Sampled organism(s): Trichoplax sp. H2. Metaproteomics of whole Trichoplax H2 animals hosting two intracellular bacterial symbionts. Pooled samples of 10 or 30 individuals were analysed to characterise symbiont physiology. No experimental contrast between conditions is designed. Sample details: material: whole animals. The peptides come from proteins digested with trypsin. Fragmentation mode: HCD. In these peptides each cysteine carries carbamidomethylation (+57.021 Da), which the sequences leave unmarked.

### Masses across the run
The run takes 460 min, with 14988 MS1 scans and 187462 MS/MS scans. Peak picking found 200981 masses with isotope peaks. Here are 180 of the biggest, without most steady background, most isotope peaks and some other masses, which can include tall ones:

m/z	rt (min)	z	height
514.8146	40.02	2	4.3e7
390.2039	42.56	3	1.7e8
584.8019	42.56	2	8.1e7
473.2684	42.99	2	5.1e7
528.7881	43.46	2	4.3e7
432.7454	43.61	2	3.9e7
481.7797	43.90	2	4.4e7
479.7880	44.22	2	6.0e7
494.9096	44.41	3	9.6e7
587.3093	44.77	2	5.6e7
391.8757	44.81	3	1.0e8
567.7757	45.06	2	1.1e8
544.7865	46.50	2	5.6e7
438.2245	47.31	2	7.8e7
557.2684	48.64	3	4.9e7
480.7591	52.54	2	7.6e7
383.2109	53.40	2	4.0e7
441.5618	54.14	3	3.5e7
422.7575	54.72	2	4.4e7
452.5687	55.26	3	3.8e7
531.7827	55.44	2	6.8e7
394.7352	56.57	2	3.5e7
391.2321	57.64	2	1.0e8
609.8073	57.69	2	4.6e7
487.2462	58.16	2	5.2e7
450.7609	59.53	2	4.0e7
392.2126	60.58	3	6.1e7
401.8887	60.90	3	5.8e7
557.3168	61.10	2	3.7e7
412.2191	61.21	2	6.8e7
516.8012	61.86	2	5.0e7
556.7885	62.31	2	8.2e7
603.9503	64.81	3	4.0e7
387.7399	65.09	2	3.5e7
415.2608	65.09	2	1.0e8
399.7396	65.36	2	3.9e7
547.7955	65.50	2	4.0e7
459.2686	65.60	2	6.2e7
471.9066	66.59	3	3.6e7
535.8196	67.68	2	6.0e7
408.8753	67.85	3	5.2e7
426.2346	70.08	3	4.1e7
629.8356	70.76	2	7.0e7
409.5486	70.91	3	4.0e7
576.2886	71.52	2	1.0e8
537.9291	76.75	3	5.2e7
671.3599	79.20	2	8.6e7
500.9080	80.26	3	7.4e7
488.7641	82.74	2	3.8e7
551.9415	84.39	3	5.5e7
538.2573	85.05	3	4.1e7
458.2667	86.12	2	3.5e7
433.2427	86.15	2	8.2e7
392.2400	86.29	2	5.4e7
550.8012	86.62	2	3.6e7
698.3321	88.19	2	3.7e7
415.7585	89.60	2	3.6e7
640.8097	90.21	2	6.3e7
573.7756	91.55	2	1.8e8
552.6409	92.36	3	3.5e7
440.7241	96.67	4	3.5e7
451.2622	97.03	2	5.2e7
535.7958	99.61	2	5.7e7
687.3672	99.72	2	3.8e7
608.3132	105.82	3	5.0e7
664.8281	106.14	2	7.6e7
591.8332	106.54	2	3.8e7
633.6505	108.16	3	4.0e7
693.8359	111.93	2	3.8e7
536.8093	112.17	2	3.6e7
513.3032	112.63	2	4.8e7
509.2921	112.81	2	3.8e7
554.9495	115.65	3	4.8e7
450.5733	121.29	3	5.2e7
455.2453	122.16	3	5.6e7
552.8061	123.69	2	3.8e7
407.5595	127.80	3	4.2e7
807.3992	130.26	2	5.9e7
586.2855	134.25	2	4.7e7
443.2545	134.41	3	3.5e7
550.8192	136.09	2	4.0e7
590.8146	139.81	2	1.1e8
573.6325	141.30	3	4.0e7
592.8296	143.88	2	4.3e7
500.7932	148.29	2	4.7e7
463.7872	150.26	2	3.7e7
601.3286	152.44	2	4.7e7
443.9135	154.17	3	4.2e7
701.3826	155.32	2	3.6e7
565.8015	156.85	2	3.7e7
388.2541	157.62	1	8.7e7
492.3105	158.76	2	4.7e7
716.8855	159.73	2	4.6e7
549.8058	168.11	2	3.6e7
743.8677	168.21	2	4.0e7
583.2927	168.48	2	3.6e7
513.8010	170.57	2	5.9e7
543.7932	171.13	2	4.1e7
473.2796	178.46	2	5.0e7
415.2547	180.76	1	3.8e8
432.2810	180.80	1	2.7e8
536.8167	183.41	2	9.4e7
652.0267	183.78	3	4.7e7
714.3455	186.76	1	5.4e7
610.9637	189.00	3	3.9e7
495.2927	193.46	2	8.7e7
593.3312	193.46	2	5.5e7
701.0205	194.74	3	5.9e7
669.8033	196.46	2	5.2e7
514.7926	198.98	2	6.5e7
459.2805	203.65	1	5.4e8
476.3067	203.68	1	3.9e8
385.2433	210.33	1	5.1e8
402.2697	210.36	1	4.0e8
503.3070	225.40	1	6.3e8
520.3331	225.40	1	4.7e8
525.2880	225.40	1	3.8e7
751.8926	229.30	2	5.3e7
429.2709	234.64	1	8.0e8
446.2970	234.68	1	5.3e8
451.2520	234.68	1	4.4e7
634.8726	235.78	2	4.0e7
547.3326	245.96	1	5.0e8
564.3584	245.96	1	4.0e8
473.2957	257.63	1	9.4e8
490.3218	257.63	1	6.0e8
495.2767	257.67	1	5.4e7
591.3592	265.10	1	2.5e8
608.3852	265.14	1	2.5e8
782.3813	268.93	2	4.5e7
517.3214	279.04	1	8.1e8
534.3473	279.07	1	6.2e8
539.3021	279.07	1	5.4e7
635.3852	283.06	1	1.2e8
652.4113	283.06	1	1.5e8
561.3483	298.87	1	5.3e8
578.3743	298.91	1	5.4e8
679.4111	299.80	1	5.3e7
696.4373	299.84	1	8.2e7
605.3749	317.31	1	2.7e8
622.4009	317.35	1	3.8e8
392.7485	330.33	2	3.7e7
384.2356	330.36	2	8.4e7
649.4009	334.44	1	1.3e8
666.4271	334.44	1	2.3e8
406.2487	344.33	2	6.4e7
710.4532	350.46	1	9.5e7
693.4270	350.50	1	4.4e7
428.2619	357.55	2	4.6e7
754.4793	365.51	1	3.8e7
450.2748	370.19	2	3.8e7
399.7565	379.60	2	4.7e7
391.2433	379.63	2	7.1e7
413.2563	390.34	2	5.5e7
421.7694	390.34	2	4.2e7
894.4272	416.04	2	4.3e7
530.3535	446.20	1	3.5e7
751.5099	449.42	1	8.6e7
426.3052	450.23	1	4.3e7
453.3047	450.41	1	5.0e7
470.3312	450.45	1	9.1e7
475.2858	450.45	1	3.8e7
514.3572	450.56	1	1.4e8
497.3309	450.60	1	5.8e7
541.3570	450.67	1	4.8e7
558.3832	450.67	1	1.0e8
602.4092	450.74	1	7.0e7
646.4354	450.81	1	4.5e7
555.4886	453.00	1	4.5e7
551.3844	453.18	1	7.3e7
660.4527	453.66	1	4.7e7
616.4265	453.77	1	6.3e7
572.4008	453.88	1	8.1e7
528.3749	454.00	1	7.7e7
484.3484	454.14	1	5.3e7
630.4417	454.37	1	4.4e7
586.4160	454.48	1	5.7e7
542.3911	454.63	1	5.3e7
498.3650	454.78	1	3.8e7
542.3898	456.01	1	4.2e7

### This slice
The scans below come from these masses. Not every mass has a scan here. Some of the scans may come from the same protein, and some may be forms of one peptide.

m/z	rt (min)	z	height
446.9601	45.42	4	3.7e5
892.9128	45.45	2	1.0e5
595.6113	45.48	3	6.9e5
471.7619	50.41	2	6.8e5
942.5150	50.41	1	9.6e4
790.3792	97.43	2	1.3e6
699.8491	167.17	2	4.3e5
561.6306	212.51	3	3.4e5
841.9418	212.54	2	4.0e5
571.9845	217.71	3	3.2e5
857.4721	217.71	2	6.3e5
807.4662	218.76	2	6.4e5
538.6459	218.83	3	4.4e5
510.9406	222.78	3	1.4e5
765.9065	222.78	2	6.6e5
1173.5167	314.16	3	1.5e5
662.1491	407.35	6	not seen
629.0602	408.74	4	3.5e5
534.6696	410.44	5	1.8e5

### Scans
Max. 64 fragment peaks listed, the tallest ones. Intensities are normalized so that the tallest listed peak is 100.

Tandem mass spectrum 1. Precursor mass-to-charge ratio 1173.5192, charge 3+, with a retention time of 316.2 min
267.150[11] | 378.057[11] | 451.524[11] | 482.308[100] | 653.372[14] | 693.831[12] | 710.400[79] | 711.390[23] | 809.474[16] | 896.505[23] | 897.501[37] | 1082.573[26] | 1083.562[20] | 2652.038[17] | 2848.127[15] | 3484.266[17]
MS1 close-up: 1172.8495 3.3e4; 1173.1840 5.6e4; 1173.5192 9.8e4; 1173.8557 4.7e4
Peptide: no reliable match

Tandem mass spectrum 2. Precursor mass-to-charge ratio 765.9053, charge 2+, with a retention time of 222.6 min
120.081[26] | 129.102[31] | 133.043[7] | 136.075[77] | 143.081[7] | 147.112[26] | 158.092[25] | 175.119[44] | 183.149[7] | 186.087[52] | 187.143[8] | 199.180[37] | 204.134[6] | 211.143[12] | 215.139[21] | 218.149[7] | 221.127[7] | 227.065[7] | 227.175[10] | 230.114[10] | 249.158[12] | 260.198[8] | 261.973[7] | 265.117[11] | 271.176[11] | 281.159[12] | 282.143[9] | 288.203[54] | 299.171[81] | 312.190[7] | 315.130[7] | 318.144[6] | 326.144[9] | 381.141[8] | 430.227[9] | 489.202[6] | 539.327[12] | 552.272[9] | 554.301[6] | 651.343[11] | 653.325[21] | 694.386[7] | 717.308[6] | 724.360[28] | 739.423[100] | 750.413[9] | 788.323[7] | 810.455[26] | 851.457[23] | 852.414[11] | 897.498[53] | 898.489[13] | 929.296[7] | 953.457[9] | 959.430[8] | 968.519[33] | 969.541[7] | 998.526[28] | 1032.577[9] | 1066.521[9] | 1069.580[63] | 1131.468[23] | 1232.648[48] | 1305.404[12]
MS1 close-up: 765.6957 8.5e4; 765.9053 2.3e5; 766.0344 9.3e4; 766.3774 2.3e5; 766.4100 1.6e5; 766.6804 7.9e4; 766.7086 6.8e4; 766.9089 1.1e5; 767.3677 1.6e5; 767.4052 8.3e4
Peptide: NALYTASAPAPLWR
P(correct): 0.98
Source protein: Endothelin-converting enzyme 1 (TRIADDRAFT_63323, B3RZU7, Trichoplax adhaerens)
Peak annotations: 739.423 = y6; 299.171 = b3; 136.075 = imm. Y; 1069.580 = y10; 897.498 = y8; 186.087 = b2; 1232.648 = y11; 175.119 = y1; 968.519 = y9; 810.455 = y7; 158.092 = a2; 211.143 = int PL; 281.159 = b3-H2O; 271.176 = a3; 265.117 = int YT; 230.114 = int ASA; 282.143 = b3-NH3; 183.149 = int PL-CO; 554.301 = y4-NH3

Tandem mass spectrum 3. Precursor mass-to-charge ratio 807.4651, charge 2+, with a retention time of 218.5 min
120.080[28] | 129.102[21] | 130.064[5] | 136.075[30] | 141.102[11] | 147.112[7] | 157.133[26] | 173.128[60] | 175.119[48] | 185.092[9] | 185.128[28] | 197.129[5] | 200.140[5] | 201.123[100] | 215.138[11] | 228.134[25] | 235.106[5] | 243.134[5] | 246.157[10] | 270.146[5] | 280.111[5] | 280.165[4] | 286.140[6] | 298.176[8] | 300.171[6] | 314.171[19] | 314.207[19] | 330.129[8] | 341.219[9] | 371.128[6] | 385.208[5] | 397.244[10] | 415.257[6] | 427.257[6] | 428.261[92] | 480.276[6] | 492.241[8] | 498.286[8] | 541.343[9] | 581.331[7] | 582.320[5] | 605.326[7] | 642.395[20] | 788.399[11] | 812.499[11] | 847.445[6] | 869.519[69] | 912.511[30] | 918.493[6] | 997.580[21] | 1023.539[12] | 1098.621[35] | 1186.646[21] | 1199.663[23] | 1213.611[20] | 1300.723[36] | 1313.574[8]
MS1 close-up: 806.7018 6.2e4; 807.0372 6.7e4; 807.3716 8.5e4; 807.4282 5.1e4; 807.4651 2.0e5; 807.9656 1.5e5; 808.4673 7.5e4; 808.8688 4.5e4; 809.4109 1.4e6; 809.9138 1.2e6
Peptide: TVITTTQGGLTLPGVR
P(correct): 0.99
Source protein: Endothelin-converting enzyme 1 (TRIADDRAFT_63323, B3RZU7, Trichoplax adhaerens)
Peak annotations: 201.123 = b2; 428.261 = y4; 869.519 = y9; 173.128 = a2; 175.119 = y1; 1300.723 = y13; 1098.621 = y11; 228.134 = int GGL; 1199.663 = y12; 997.580 = y10; 642.395 = y6; 314.207 = b3; 215.138 = int IT; 812.499 = y8; 397.244 = b4-H2O; 541.343 = y5; 498.286 = b5-H2O; 415.257 = b4; 197.129 = int IT-H2O

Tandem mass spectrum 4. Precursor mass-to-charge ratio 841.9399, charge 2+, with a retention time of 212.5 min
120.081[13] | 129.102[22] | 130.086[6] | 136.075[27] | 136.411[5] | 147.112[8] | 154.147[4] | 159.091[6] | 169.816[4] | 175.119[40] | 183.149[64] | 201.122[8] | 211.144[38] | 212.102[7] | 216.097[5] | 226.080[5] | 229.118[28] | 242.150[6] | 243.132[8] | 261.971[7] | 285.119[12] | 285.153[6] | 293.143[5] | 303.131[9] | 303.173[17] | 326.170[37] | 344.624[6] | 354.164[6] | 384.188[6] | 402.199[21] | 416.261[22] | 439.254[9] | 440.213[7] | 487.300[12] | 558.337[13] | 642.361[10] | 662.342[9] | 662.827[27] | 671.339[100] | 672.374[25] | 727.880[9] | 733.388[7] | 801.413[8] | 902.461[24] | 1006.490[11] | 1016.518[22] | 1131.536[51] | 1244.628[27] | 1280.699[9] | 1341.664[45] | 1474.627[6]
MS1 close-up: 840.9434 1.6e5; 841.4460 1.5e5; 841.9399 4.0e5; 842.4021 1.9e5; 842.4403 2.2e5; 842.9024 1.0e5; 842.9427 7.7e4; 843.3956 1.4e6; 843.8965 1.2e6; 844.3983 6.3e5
Peptide: LDLPIDNTENAAIQR
P(correct): 0.99
Source protein: RIB43A-like with coiled-coils protein 2 (TRIADDRAFT_56369, B3RXY1, Trichoplax adhaerens)
Peak annotations: 671.339 = y12++; 183.149 = int LP-CO; 1131.536 = y10; 1341.664 = y12; 175.119 = y1; 211.144 = int LP; 326.170 = int DLP; 229.118 = b2; 1244.628 = y11; 662.827 = y12-NH3++; 672.374 = y6; 902.461 = y8; 416.261 = y3; 1016.518 = y9; 303.173 = y2; 558.337 = y5; 487.300 = y4; 727.880 = y13++; 439.254 = b4; 662.342 = y12-H2O++; 801.413 = y7; 201.122 = a2; 440.213 = int PIDN; 242.150 = int IQ; 216.097 = int NT

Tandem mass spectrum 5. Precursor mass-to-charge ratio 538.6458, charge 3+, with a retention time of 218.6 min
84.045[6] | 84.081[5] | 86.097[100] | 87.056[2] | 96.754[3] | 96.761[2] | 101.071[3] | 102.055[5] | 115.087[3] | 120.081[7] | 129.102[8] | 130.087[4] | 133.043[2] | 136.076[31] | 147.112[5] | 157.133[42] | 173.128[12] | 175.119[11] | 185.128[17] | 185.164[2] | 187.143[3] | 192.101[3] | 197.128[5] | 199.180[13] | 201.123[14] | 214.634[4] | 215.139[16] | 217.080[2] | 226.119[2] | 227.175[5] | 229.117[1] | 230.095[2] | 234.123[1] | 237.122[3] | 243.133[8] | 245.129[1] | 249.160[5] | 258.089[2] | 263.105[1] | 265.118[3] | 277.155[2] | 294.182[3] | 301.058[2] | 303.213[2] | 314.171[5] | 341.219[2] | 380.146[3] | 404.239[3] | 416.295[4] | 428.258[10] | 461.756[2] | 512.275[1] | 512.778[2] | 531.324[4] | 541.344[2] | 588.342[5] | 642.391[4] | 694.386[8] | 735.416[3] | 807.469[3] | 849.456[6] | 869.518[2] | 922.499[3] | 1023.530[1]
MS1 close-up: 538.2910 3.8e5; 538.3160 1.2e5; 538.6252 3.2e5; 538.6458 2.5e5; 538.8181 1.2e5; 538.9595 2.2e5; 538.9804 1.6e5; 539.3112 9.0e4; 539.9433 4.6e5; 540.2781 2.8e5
The same neutral mass as scan 3, in a different charge state and at about the same time. The peaks in common include that scan's b2, y1, y4, y5, y6 and y9.
Peptide: TVITTTQGGLTLPGVR
P(correct): 0.90
Source protein: Endothelin-converting enzyme 1 (TRIADDRAFT_63323, B3RZU7, Trichoplax adhaerens)
Peak annotations: 86.097 = imm. L/I; 201.123 = b2; 173.128 = a2; 175.119 = y1; 428.258 = y4; 84.045 = imm. Q-NH3; 642.391 = y6; 214.634 = y4++; 101.071 = imm. Q; 869.518 = y9; 541.344 = y5
Probably mixed in: ALELYTDIYDIKR (3+, m/z 538.29): 185.128 = b2; 303.213 = y2; 314.171 = b3; 416.295 = y3; 531.324 = y4; 694.386 = y5; 807.469 = y6; 922.499 = y7

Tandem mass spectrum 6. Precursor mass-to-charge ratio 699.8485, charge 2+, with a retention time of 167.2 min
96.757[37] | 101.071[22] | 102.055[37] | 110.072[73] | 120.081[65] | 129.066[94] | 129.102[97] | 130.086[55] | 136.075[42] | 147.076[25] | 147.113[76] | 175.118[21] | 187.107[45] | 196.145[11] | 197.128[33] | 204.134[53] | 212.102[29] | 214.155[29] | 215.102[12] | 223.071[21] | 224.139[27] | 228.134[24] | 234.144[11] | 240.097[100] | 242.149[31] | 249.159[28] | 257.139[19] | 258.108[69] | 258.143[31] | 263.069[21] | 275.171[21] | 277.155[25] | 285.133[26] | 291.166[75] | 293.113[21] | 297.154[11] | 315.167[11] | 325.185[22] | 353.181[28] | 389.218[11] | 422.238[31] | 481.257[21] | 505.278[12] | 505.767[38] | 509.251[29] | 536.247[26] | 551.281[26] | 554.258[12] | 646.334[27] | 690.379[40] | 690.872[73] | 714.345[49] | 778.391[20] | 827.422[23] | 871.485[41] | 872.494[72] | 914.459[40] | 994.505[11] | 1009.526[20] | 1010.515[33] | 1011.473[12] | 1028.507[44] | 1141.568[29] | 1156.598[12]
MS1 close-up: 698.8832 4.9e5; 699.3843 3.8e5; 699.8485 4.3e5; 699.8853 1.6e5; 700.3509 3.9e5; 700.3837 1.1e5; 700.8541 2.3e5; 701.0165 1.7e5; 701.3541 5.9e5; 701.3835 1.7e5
Peptide: EQLNSIYEFQK
P(correct): 0.99
Source protein: RIB43A-like with coiled-coils protein 2 (TRIADDRAFT_56369, B3RXY1, Trichoplax adhaerens)
Peak annotations: 240.097 = b2-H2O; 129.102 = y1-H2O; 147.113 = y1; 258.108 = b2; 120.081 = imm. F; 130.086 = y1-NH3; 714.345 = y5; 1028.507 = y8; 136.075 = imm. Y; 914.459 = y7; 102.055 = a1; 258.143 = y2-NH3; 422.238 = y3; 353.181 = b3-H2O; 551.281 = y4; 827.422 = y6; 101.071 = imm. Q; 275.171 = y2; 1011.473 = y8-NH3; 554.258 = b5-H2O; 315.167 = int LNS; 297.154 = int LNS-H2O

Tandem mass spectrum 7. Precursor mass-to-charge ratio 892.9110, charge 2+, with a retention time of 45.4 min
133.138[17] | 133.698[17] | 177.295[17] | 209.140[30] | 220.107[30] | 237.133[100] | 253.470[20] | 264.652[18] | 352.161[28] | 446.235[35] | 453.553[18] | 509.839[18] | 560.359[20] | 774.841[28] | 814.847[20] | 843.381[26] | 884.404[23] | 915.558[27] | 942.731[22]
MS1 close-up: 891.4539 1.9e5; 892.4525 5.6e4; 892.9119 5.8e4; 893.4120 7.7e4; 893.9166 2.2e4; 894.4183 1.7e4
Peptide: VHDKESDNEWVANNK
P(correct): 0.90
Source protein: RIB43A-like with coiled-coils protein 2 (TRIADDRAFT_56369, B3RXY1, Trichoplax adhaerens)
Peak annotations: 237.133 = b2; 446.235 = y4; 209.140 = a2; 774.841 = y13++; 352.161 = b3; 843.381 = y14++; 884.404 = parent-NH3++

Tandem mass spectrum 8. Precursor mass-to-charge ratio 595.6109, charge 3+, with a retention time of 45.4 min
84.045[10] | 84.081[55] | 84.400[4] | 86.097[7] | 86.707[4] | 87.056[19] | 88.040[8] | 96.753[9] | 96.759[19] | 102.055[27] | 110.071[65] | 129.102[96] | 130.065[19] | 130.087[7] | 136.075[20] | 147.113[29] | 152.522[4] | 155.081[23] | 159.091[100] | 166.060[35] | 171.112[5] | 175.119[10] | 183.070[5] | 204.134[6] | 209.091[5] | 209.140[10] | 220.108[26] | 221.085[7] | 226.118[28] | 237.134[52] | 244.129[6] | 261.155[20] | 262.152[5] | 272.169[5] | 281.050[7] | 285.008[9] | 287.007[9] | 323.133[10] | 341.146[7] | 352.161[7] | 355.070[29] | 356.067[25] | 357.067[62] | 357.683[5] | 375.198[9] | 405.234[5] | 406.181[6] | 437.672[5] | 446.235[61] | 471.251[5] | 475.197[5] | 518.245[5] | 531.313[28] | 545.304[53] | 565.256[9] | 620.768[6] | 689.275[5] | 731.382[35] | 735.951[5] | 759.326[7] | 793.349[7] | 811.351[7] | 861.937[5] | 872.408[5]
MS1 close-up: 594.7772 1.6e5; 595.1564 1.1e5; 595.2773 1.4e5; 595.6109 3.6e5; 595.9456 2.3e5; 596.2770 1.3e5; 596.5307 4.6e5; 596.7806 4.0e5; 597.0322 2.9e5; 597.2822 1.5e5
Same neutral mass as scan 7, at another charge and at about the same time. The peaks in common include scan 7's b2, b3 and y4.
Peptide: VHDKESDNEWVANNK
P(correct): 0.99
Source protein: RIB43A-like with coiled-coils protein 2 (TRIADDRAFT_56369, B3RXY1, Trichoplax adhaerens)
Peak annotations: 159.091 = imm. W; 129.102 = y1-H2O; 110.071 = imm. H; 446.235 = y4; 84.081 = imm. K-NH3; 545.304 = y5; 237.134 = b2; 731.382 = y6; 147.113 = y1; 102.055 = imm. E; 261.155 = y2; 87.056 = imm. N; 209.140 = a2; 84.045 = imm. E-H2O; 375.198 = y3; 88.040 = imm. D; 352.161 = b3; 793.349 = b7-H2O; 811.351 = b7; 130.087 = y1-NH3; 406.181 = b7++; 244.129 = y2-NH3; 620.768 = b10++; 171.112 = int VA; 357.683 = y6-NH3++

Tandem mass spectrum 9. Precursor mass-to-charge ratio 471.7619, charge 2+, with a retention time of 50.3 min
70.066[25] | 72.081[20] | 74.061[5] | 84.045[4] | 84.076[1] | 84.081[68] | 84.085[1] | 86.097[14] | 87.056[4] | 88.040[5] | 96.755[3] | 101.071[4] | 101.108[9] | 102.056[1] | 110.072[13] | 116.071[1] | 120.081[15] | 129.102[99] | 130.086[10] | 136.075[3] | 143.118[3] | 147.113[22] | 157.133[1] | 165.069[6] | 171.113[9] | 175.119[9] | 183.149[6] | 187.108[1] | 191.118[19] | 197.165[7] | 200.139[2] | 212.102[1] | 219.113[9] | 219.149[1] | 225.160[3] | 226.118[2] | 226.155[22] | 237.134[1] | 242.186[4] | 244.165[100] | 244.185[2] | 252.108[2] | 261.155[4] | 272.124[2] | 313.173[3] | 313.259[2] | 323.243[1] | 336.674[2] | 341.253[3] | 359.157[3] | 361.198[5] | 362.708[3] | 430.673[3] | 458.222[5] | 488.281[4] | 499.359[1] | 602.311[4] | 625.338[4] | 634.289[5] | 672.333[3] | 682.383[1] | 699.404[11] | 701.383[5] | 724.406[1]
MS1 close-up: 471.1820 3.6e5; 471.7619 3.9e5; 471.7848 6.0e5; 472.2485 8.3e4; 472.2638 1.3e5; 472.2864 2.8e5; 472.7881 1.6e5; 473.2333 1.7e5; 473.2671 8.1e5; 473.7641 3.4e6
Peptide: AFVHNLNK
P(correct): 0.99
Source protein: Endothelin-converting enzyme 1 (TRIADDRAFT_63323, B3RZU7, Trichoplax adhaerens)
Peak annotations: 129.102 = y1-H2O; 84.081 = imm. K-NH3; 147.113 = y1; 72.081 = imm. V; 191.118 = a2; 120.081 = imm. F; 86.097 = imm. L/I; 110.072 = imm. H; 130.086 = y1-NH3; 101.108 = imm. K; 219.113 = b2; 625.338 = y5; 87.056 = imm. N; 488.281 = y4; 261.155 = y2; 313.173 = y5++; 362.708 = y6++; 724.406 = y6
Probably mixed in: KIVSVGDPK (2+, m/z 471.78): 242.186 = b2; 244.165 = y2; 341.253 = b3; 602.311 = y6; 699.404 = b7; 701.383 = y7

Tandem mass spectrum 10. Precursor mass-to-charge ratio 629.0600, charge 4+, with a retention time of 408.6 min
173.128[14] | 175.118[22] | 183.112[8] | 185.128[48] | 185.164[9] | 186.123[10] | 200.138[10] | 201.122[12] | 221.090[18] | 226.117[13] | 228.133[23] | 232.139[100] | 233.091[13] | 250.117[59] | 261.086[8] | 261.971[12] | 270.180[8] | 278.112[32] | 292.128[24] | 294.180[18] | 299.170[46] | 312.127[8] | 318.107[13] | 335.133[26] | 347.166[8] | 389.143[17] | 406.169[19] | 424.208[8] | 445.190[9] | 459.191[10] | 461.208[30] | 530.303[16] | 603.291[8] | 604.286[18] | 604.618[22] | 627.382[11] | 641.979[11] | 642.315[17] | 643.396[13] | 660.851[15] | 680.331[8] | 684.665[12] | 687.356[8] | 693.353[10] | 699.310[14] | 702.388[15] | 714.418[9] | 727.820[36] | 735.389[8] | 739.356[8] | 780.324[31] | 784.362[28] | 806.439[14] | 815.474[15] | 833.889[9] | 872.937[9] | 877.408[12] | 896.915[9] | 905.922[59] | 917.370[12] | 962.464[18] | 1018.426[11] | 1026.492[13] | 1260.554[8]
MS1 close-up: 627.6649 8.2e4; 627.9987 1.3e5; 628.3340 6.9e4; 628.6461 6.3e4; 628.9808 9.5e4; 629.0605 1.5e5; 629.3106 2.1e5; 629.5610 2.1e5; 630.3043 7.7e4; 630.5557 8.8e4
Peptide: ALNYGAIGSVIGHEITHGFDNN[Deamidated]GR
P(correct): 0.99
Source protein: Endothelin-converting enzyme 1 (TRIADDRAFT_63323, B3RZU7, Trichoplax adhaerens)
Peak annotations: 232.139 = y2; 905.922 = y17++; 250.117 = int NY-CO; 185.128 = b2; 299.170 = b3; 727.820 = y13++; 278.112 = int NY; 780.324 = y7; 461.208 = y4; 784.362 = y14++; 335.133 = int NYG; 292.128 = int YGA; 228.133 = int LN; 175.118 = y1; 604.618 = y17+++ 13C; 406.169 = int NYGA; 962.464 = y18++; 221.090 = int YG; 604.286 = y17+++; 642.315 = y18+++ 13C; 699.310 = y12++; 1026.492 = y20++; 877.408 = y16++; 684.665 = y20+++; 1018.426 = y9; 641.979 = y18+++; 200.138 = int LN-CO; 459.191 = y8++; 833.889 = y15++; 896.915 = y17-H2O++; 347.166 = y3; 1260.554 = y11; 270.180 = int VIG

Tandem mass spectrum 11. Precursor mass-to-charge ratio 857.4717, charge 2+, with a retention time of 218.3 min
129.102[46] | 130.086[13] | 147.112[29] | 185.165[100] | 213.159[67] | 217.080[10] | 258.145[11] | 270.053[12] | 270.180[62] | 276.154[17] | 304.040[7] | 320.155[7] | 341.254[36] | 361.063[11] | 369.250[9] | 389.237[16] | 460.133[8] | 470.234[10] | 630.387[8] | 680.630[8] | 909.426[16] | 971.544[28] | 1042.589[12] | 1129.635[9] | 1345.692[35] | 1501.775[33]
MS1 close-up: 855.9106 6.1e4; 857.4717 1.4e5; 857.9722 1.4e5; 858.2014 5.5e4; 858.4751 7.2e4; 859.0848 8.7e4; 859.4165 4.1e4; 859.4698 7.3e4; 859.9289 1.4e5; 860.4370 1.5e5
Peptide: IVGVDTSALNNQIIEK
P(correct): 0.99
Source protein: RIB43A-like with coiled-coils protein 2 (TRIADDRAFT_56369, B3RXY1, Trichoplax adhaerens)
Peak annotations: 185.165 = a2; 213.159 = b2; 270.180 = b3; 129.102 = y1-H2O; 341.254 = a4; 1345.692 = y12; 1501.775 = y14; 147.112 = y1; 971.544 = y8; 276.154 = y2; 389.237 = y3; 130.086 = y1-NH3; 1042.589 = y9; 258.145 = y2-H2O; 217.080 = int DT; 470.234 = int LNNQ; 369.250 = b4; 1129.635 = y10; 630.387 = y5

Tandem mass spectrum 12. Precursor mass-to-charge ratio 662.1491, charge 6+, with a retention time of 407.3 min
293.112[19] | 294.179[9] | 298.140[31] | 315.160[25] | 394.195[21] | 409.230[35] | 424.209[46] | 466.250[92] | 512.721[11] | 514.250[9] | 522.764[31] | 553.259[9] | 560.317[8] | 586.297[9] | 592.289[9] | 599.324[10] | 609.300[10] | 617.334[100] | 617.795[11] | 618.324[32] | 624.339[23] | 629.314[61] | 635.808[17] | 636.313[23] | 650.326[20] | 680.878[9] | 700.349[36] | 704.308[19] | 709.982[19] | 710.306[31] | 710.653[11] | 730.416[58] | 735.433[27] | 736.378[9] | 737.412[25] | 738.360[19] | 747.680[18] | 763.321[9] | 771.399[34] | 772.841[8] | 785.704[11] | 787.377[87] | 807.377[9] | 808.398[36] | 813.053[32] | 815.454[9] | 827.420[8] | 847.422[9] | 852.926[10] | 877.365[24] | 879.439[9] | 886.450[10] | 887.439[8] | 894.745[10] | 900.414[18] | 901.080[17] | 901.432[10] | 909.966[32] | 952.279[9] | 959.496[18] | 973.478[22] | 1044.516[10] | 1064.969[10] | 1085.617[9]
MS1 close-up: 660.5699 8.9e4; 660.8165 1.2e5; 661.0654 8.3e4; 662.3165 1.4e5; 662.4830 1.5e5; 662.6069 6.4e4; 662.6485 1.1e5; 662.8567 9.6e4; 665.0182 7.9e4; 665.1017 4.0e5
Peptide: KQEFDDNFTELSNHLHGDLLTENPEASVSAYGPHR
P(correct): 0.90
Source protein: RIB43A-like with coiled-coils protein 2 (TRIADDRAFT_56369, B3RXY1, Trichoplax adhaerens)
Peak annotations: 466.250 = y4; 787.377 = y7; 629.314 = y5; 424.209 = y12+++; 700.349 = y6; 409.230 = y3; 298.140 = int PEA; 522.764 = y10++; 315.160 = y5++; 877.365 = b7; 636.313 = y12++ 13C; 973.478 = y9; 394.195 = y7++; 709.982 = b18+++; 747.680 = b19+++; 635.808 = y12++; 512.721 = b8++; 886.450 = y8; 1044.516 = y10; 763.321 = b6; 514.250 = y10-NH3++

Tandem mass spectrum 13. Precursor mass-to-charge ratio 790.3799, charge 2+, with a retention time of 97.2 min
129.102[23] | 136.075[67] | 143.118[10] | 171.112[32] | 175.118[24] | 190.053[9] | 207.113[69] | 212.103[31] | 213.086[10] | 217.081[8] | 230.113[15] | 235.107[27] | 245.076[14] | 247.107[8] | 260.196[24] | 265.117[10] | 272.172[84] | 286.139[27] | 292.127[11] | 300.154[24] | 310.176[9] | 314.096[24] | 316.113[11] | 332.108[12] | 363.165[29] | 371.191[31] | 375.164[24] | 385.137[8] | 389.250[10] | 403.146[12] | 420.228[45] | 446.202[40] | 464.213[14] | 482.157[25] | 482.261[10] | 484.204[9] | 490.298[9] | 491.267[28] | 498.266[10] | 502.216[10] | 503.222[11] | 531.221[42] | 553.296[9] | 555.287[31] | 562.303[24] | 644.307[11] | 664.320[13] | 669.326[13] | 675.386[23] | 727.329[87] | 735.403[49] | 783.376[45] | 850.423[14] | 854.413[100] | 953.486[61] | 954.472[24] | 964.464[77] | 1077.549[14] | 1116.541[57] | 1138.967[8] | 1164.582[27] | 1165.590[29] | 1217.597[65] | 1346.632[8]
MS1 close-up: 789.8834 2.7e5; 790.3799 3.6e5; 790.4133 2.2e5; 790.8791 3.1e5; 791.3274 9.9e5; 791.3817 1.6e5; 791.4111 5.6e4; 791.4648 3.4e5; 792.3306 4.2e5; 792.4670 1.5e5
Peptide: AYQTYVANNGPEPR
P(correct): 0.99
Source protein: Endothelin-converting enzyme 1 (TRIADDRAFT_63323, B3RZU7, Trichoplax adhaerens)
Peak annotations: 854.413 = y8; 272.172 = y2; 207.113 = a2; 136.075 = imm. Y; 1217.597 = y11; 953.486 = y9; 1116.541 = y10; 783.376 = y7; 446.202 = b4-H2O; 171.112 = int VA; 555.287 = y5; 212.103 = int QT-H2O; 363.165 = b3; 235.107 = b2; 175.118 = y1; 230.113 = int QT; 464.213 = b4; 669.326 = y6; 664.320 = y12-H2O++; 292.127 = int YQ; 143.118 = int VA-CO; 265.117 = int TY; 498.266 = y4; 247.107 = int TY-H2O

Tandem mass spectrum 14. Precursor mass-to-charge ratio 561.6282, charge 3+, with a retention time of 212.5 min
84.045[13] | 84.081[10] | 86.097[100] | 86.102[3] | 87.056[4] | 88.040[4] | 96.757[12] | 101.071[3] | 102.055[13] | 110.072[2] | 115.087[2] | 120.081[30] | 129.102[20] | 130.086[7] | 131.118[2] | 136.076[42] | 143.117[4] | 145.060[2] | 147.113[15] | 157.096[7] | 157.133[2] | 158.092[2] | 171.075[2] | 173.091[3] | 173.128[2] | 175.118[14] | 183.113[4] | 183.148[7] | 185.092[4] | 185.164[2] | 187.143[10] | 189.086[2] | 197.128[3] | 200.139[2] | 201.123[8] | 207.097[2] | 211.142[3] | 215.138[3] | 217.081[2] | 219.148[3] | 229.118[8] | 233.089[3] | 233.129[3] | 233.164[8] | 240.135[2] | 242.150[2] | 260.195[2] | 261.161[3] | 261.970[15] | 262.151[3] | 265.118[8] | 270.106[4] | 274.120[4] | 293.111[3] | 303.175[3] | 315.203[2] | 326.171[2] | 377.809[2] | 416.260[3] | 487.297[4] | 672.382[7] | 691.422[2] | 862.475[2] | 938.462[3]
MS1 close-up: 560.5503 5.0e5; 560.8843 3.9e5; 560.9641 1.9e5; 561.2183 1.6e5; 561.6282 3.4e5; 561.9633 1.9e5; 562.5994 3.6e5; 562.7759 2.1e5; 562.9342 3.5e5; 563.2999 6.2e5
The same neutral mass as scan 4, in a different charge state and at about the same time. The peaks in common include scan 4's b2, y1, y2, y3, y4 and y6.
Peptide: LDLPIDNTENAAIQR
P(correct): 0.90
Source protein: RIB43A-like with coiled-coils protein 2 (TRIADDRAFT_56369, B3RXY1, Trichoplax adhaerens)
Peak annotations: 86.097 = imm. L/I; 175.118 = y1; 84.045 = imm. E-H2O; 102.055 = imm. E; 201.123 = a2; 229.118 = b2; 672.382 = y6; 87.056 = imm. N; 487.297 = y4; 88.040 = imm. D; 303.175 = y2; 101.071 = imm. Q; 416.260 = y3; 158.092 = y1-NH3; 326.171 = int DLP

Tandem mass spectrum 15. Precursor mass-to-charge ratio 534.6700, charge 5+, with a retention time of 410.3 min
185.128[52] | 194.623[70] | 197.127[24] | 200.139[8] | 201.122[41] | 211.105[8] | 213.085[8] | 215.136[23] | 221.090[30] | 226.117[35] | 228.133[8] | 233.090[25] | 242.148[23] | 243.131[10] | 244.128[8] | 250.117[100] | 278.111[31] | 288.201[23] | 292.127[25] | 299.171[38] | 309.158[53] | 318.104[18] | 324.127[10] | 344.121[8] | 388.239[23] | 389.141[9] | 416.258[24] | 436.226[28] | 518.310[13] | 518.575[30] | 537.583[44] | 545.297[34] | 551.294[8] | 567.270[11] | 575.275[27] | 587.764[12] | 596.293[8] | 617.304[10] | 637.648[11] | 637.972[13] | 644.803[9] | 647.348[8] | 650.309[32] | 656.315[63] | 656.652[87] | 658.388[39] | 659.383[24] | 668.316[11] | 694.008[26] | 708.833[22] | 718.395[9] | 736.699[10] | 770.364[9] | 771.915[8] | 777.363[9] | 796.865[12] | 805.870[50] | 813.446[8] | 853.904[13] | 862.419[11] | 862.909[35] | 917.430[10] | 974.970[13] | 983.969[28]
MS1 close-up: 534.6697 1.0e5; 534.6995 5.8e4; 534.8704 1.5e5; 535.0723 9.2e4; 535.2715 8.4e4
Relative to scan 10, this peptide measures about 156.10 Da heavier. Shared peaks include that scan's b2 and b3. Shifted by that mass, divided by the ion's charge: that scan's y2 to 388.239 (y3 here), y4 to 617.304 (y5 here), y12++ to 777.363 (y13++ here), y13++ to 805.870 (y14++ here), y14++ to 862.419 (y15++ here).
Peptide: ALNYGAIGSVIGHEITHGFDNN[Deamidated]GRR
P(correct): 0.95
Source protein: Endothelin-converting enzyme 1 (TRIADDRAFT_63323, B3RZU7, Trichoplax adhaerens)
Peak annotations: 250.117 = int NY-CO; 656.652 = y18+++ 13C; 194.623 = y3++; 656.315 = y18+++; 309.158 = y5++; 185.128 = b2; 805.870 = y14++; 537.583 = y14+++; 299.171 = b3; 226.117 = int GSV-H2O; 278.111 = int NY; 221.090 = int YG; 518.575 = y13+++; 983.969 = y18++; 575.275 = y15+++; 694.008 = y19+++; 292.127 = int YGA; 197.127 = int IT-H2O; 215.136 = int IT; 388.239 = y3; 242.148 = int GAI; 708.833 = y12++; 853.904 = y15-NH3++; 974.970 = y18-H2O++; 587.764 = y10++; 796.865 = y14-H2O++; 862.419 = y15++; 243.131 = int EI; 736.699 = y21+++; 617.304 = y5; 324.127 = int GHE; 777.363 = y13++; 244.128 = int GSV; 200.139 = int LN-CO; 228.133 = int LN

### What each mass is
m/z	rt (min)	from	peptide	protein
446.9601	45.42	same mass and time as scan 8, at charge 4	VHDKESDNEWVANNK	RIB43A-like with coiled-coils protein 2 (B3RXY1)
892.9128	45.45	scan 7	VHDKESDNEWVANNK	RIB43A-like with coiled-coils protein 2 (B3RXY1)
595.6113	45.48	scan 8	VHDKESDNEWVANNK	RIB43A-like with coiled-coils protein 2 (B3RXY1)
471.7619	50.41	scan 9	AFVHNLNK	Endothelin-converting enzyme 1 (B3RZU7)
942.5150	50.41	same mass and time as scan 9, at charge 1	AFVHNLNK	Endothelin-converting enzyme 1 (B3RZU7)
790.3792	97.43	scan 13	AYQTYVANNGPEPR	Endothelin-converting enzyme 1 (B3RZU7)
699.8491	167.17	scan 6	EQLNSIYEFQK	RIB43A-like with coiled-coils protein 2 (B3RXY1)
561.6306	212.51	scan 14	LDLPIDNTENAAIQR	RIB43A-like with coiled-coils protein 2 (B3RXY1)
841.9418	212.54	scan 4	LDLPIDNTENAAIQR	RIB43A-like with coiled-coils protein 2 (B3RXY1)
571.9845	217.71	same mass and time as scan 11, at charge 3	IVGVDTSALNNQIIEK	RIB43A-like with coiled-coils protein 2 (B3RXY1)
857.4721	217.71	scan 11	IVGVDTSALNNQIIEK	RIB43A-like with coiled-coils protein 2 (B3RXY1)
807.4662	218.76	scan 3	TVITTTQGGLTLPGVR	Endothelin-converting enzyme 1 (B3RZU7)
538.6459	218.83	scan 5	TVITTTQGGLTLPGVR	Endothelin-converting enzyme 1 (B3RZU7)
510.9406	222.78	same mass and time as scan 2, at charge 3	NALYTASAPAPLWR	Endothelin-converting enzyme 1 (B3RZU7)
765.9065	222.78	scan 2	NALYTASAPAPLWR	Endothelin-converting enzyme 1 (B3RZU7)
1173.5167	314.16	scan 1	unknown	-
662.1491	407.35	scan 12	KQEFDDNFTELSNHLHGDLLTENPEASVSAYGPHR	RIB43A-like with coiled-coils protein 2 (B3RXY1)
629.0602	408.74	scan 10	ALNYGAIGSVIGHEITHGFDNN[Deamidated]GR	Endothelin-converting enzyme 1 (B3RZU7)
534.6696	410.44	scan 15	ALNYGAIGSVIGHEITHGFDNN[Deamidated]GRR	Endothelin-converting enzyme 1 (B3RZU7)

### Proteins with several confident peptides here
- Scans 2, 3, 5, 9, 10, 13 and 15: 6 peptides of Endothelin-converting enzyme 1 (TRIADDRAFT_63323, B3RZU7, Trichoplax adhaerens). These scans cover residues 255-270, 320-327, 421-434, 596-620 and 682-695 of its 771 residues.
- Scans 4, 6, 7, 8, 11, 12 and 14: 5 peptides of RIB43A-like with coiled-coils protein 2 (TRIADDRAFT_56369, B3RXY1, Trichoplax adhaerens). These scans cover residues 4-18, 37-52, 233-267, 279-289 and 300-314 of its 378 residues.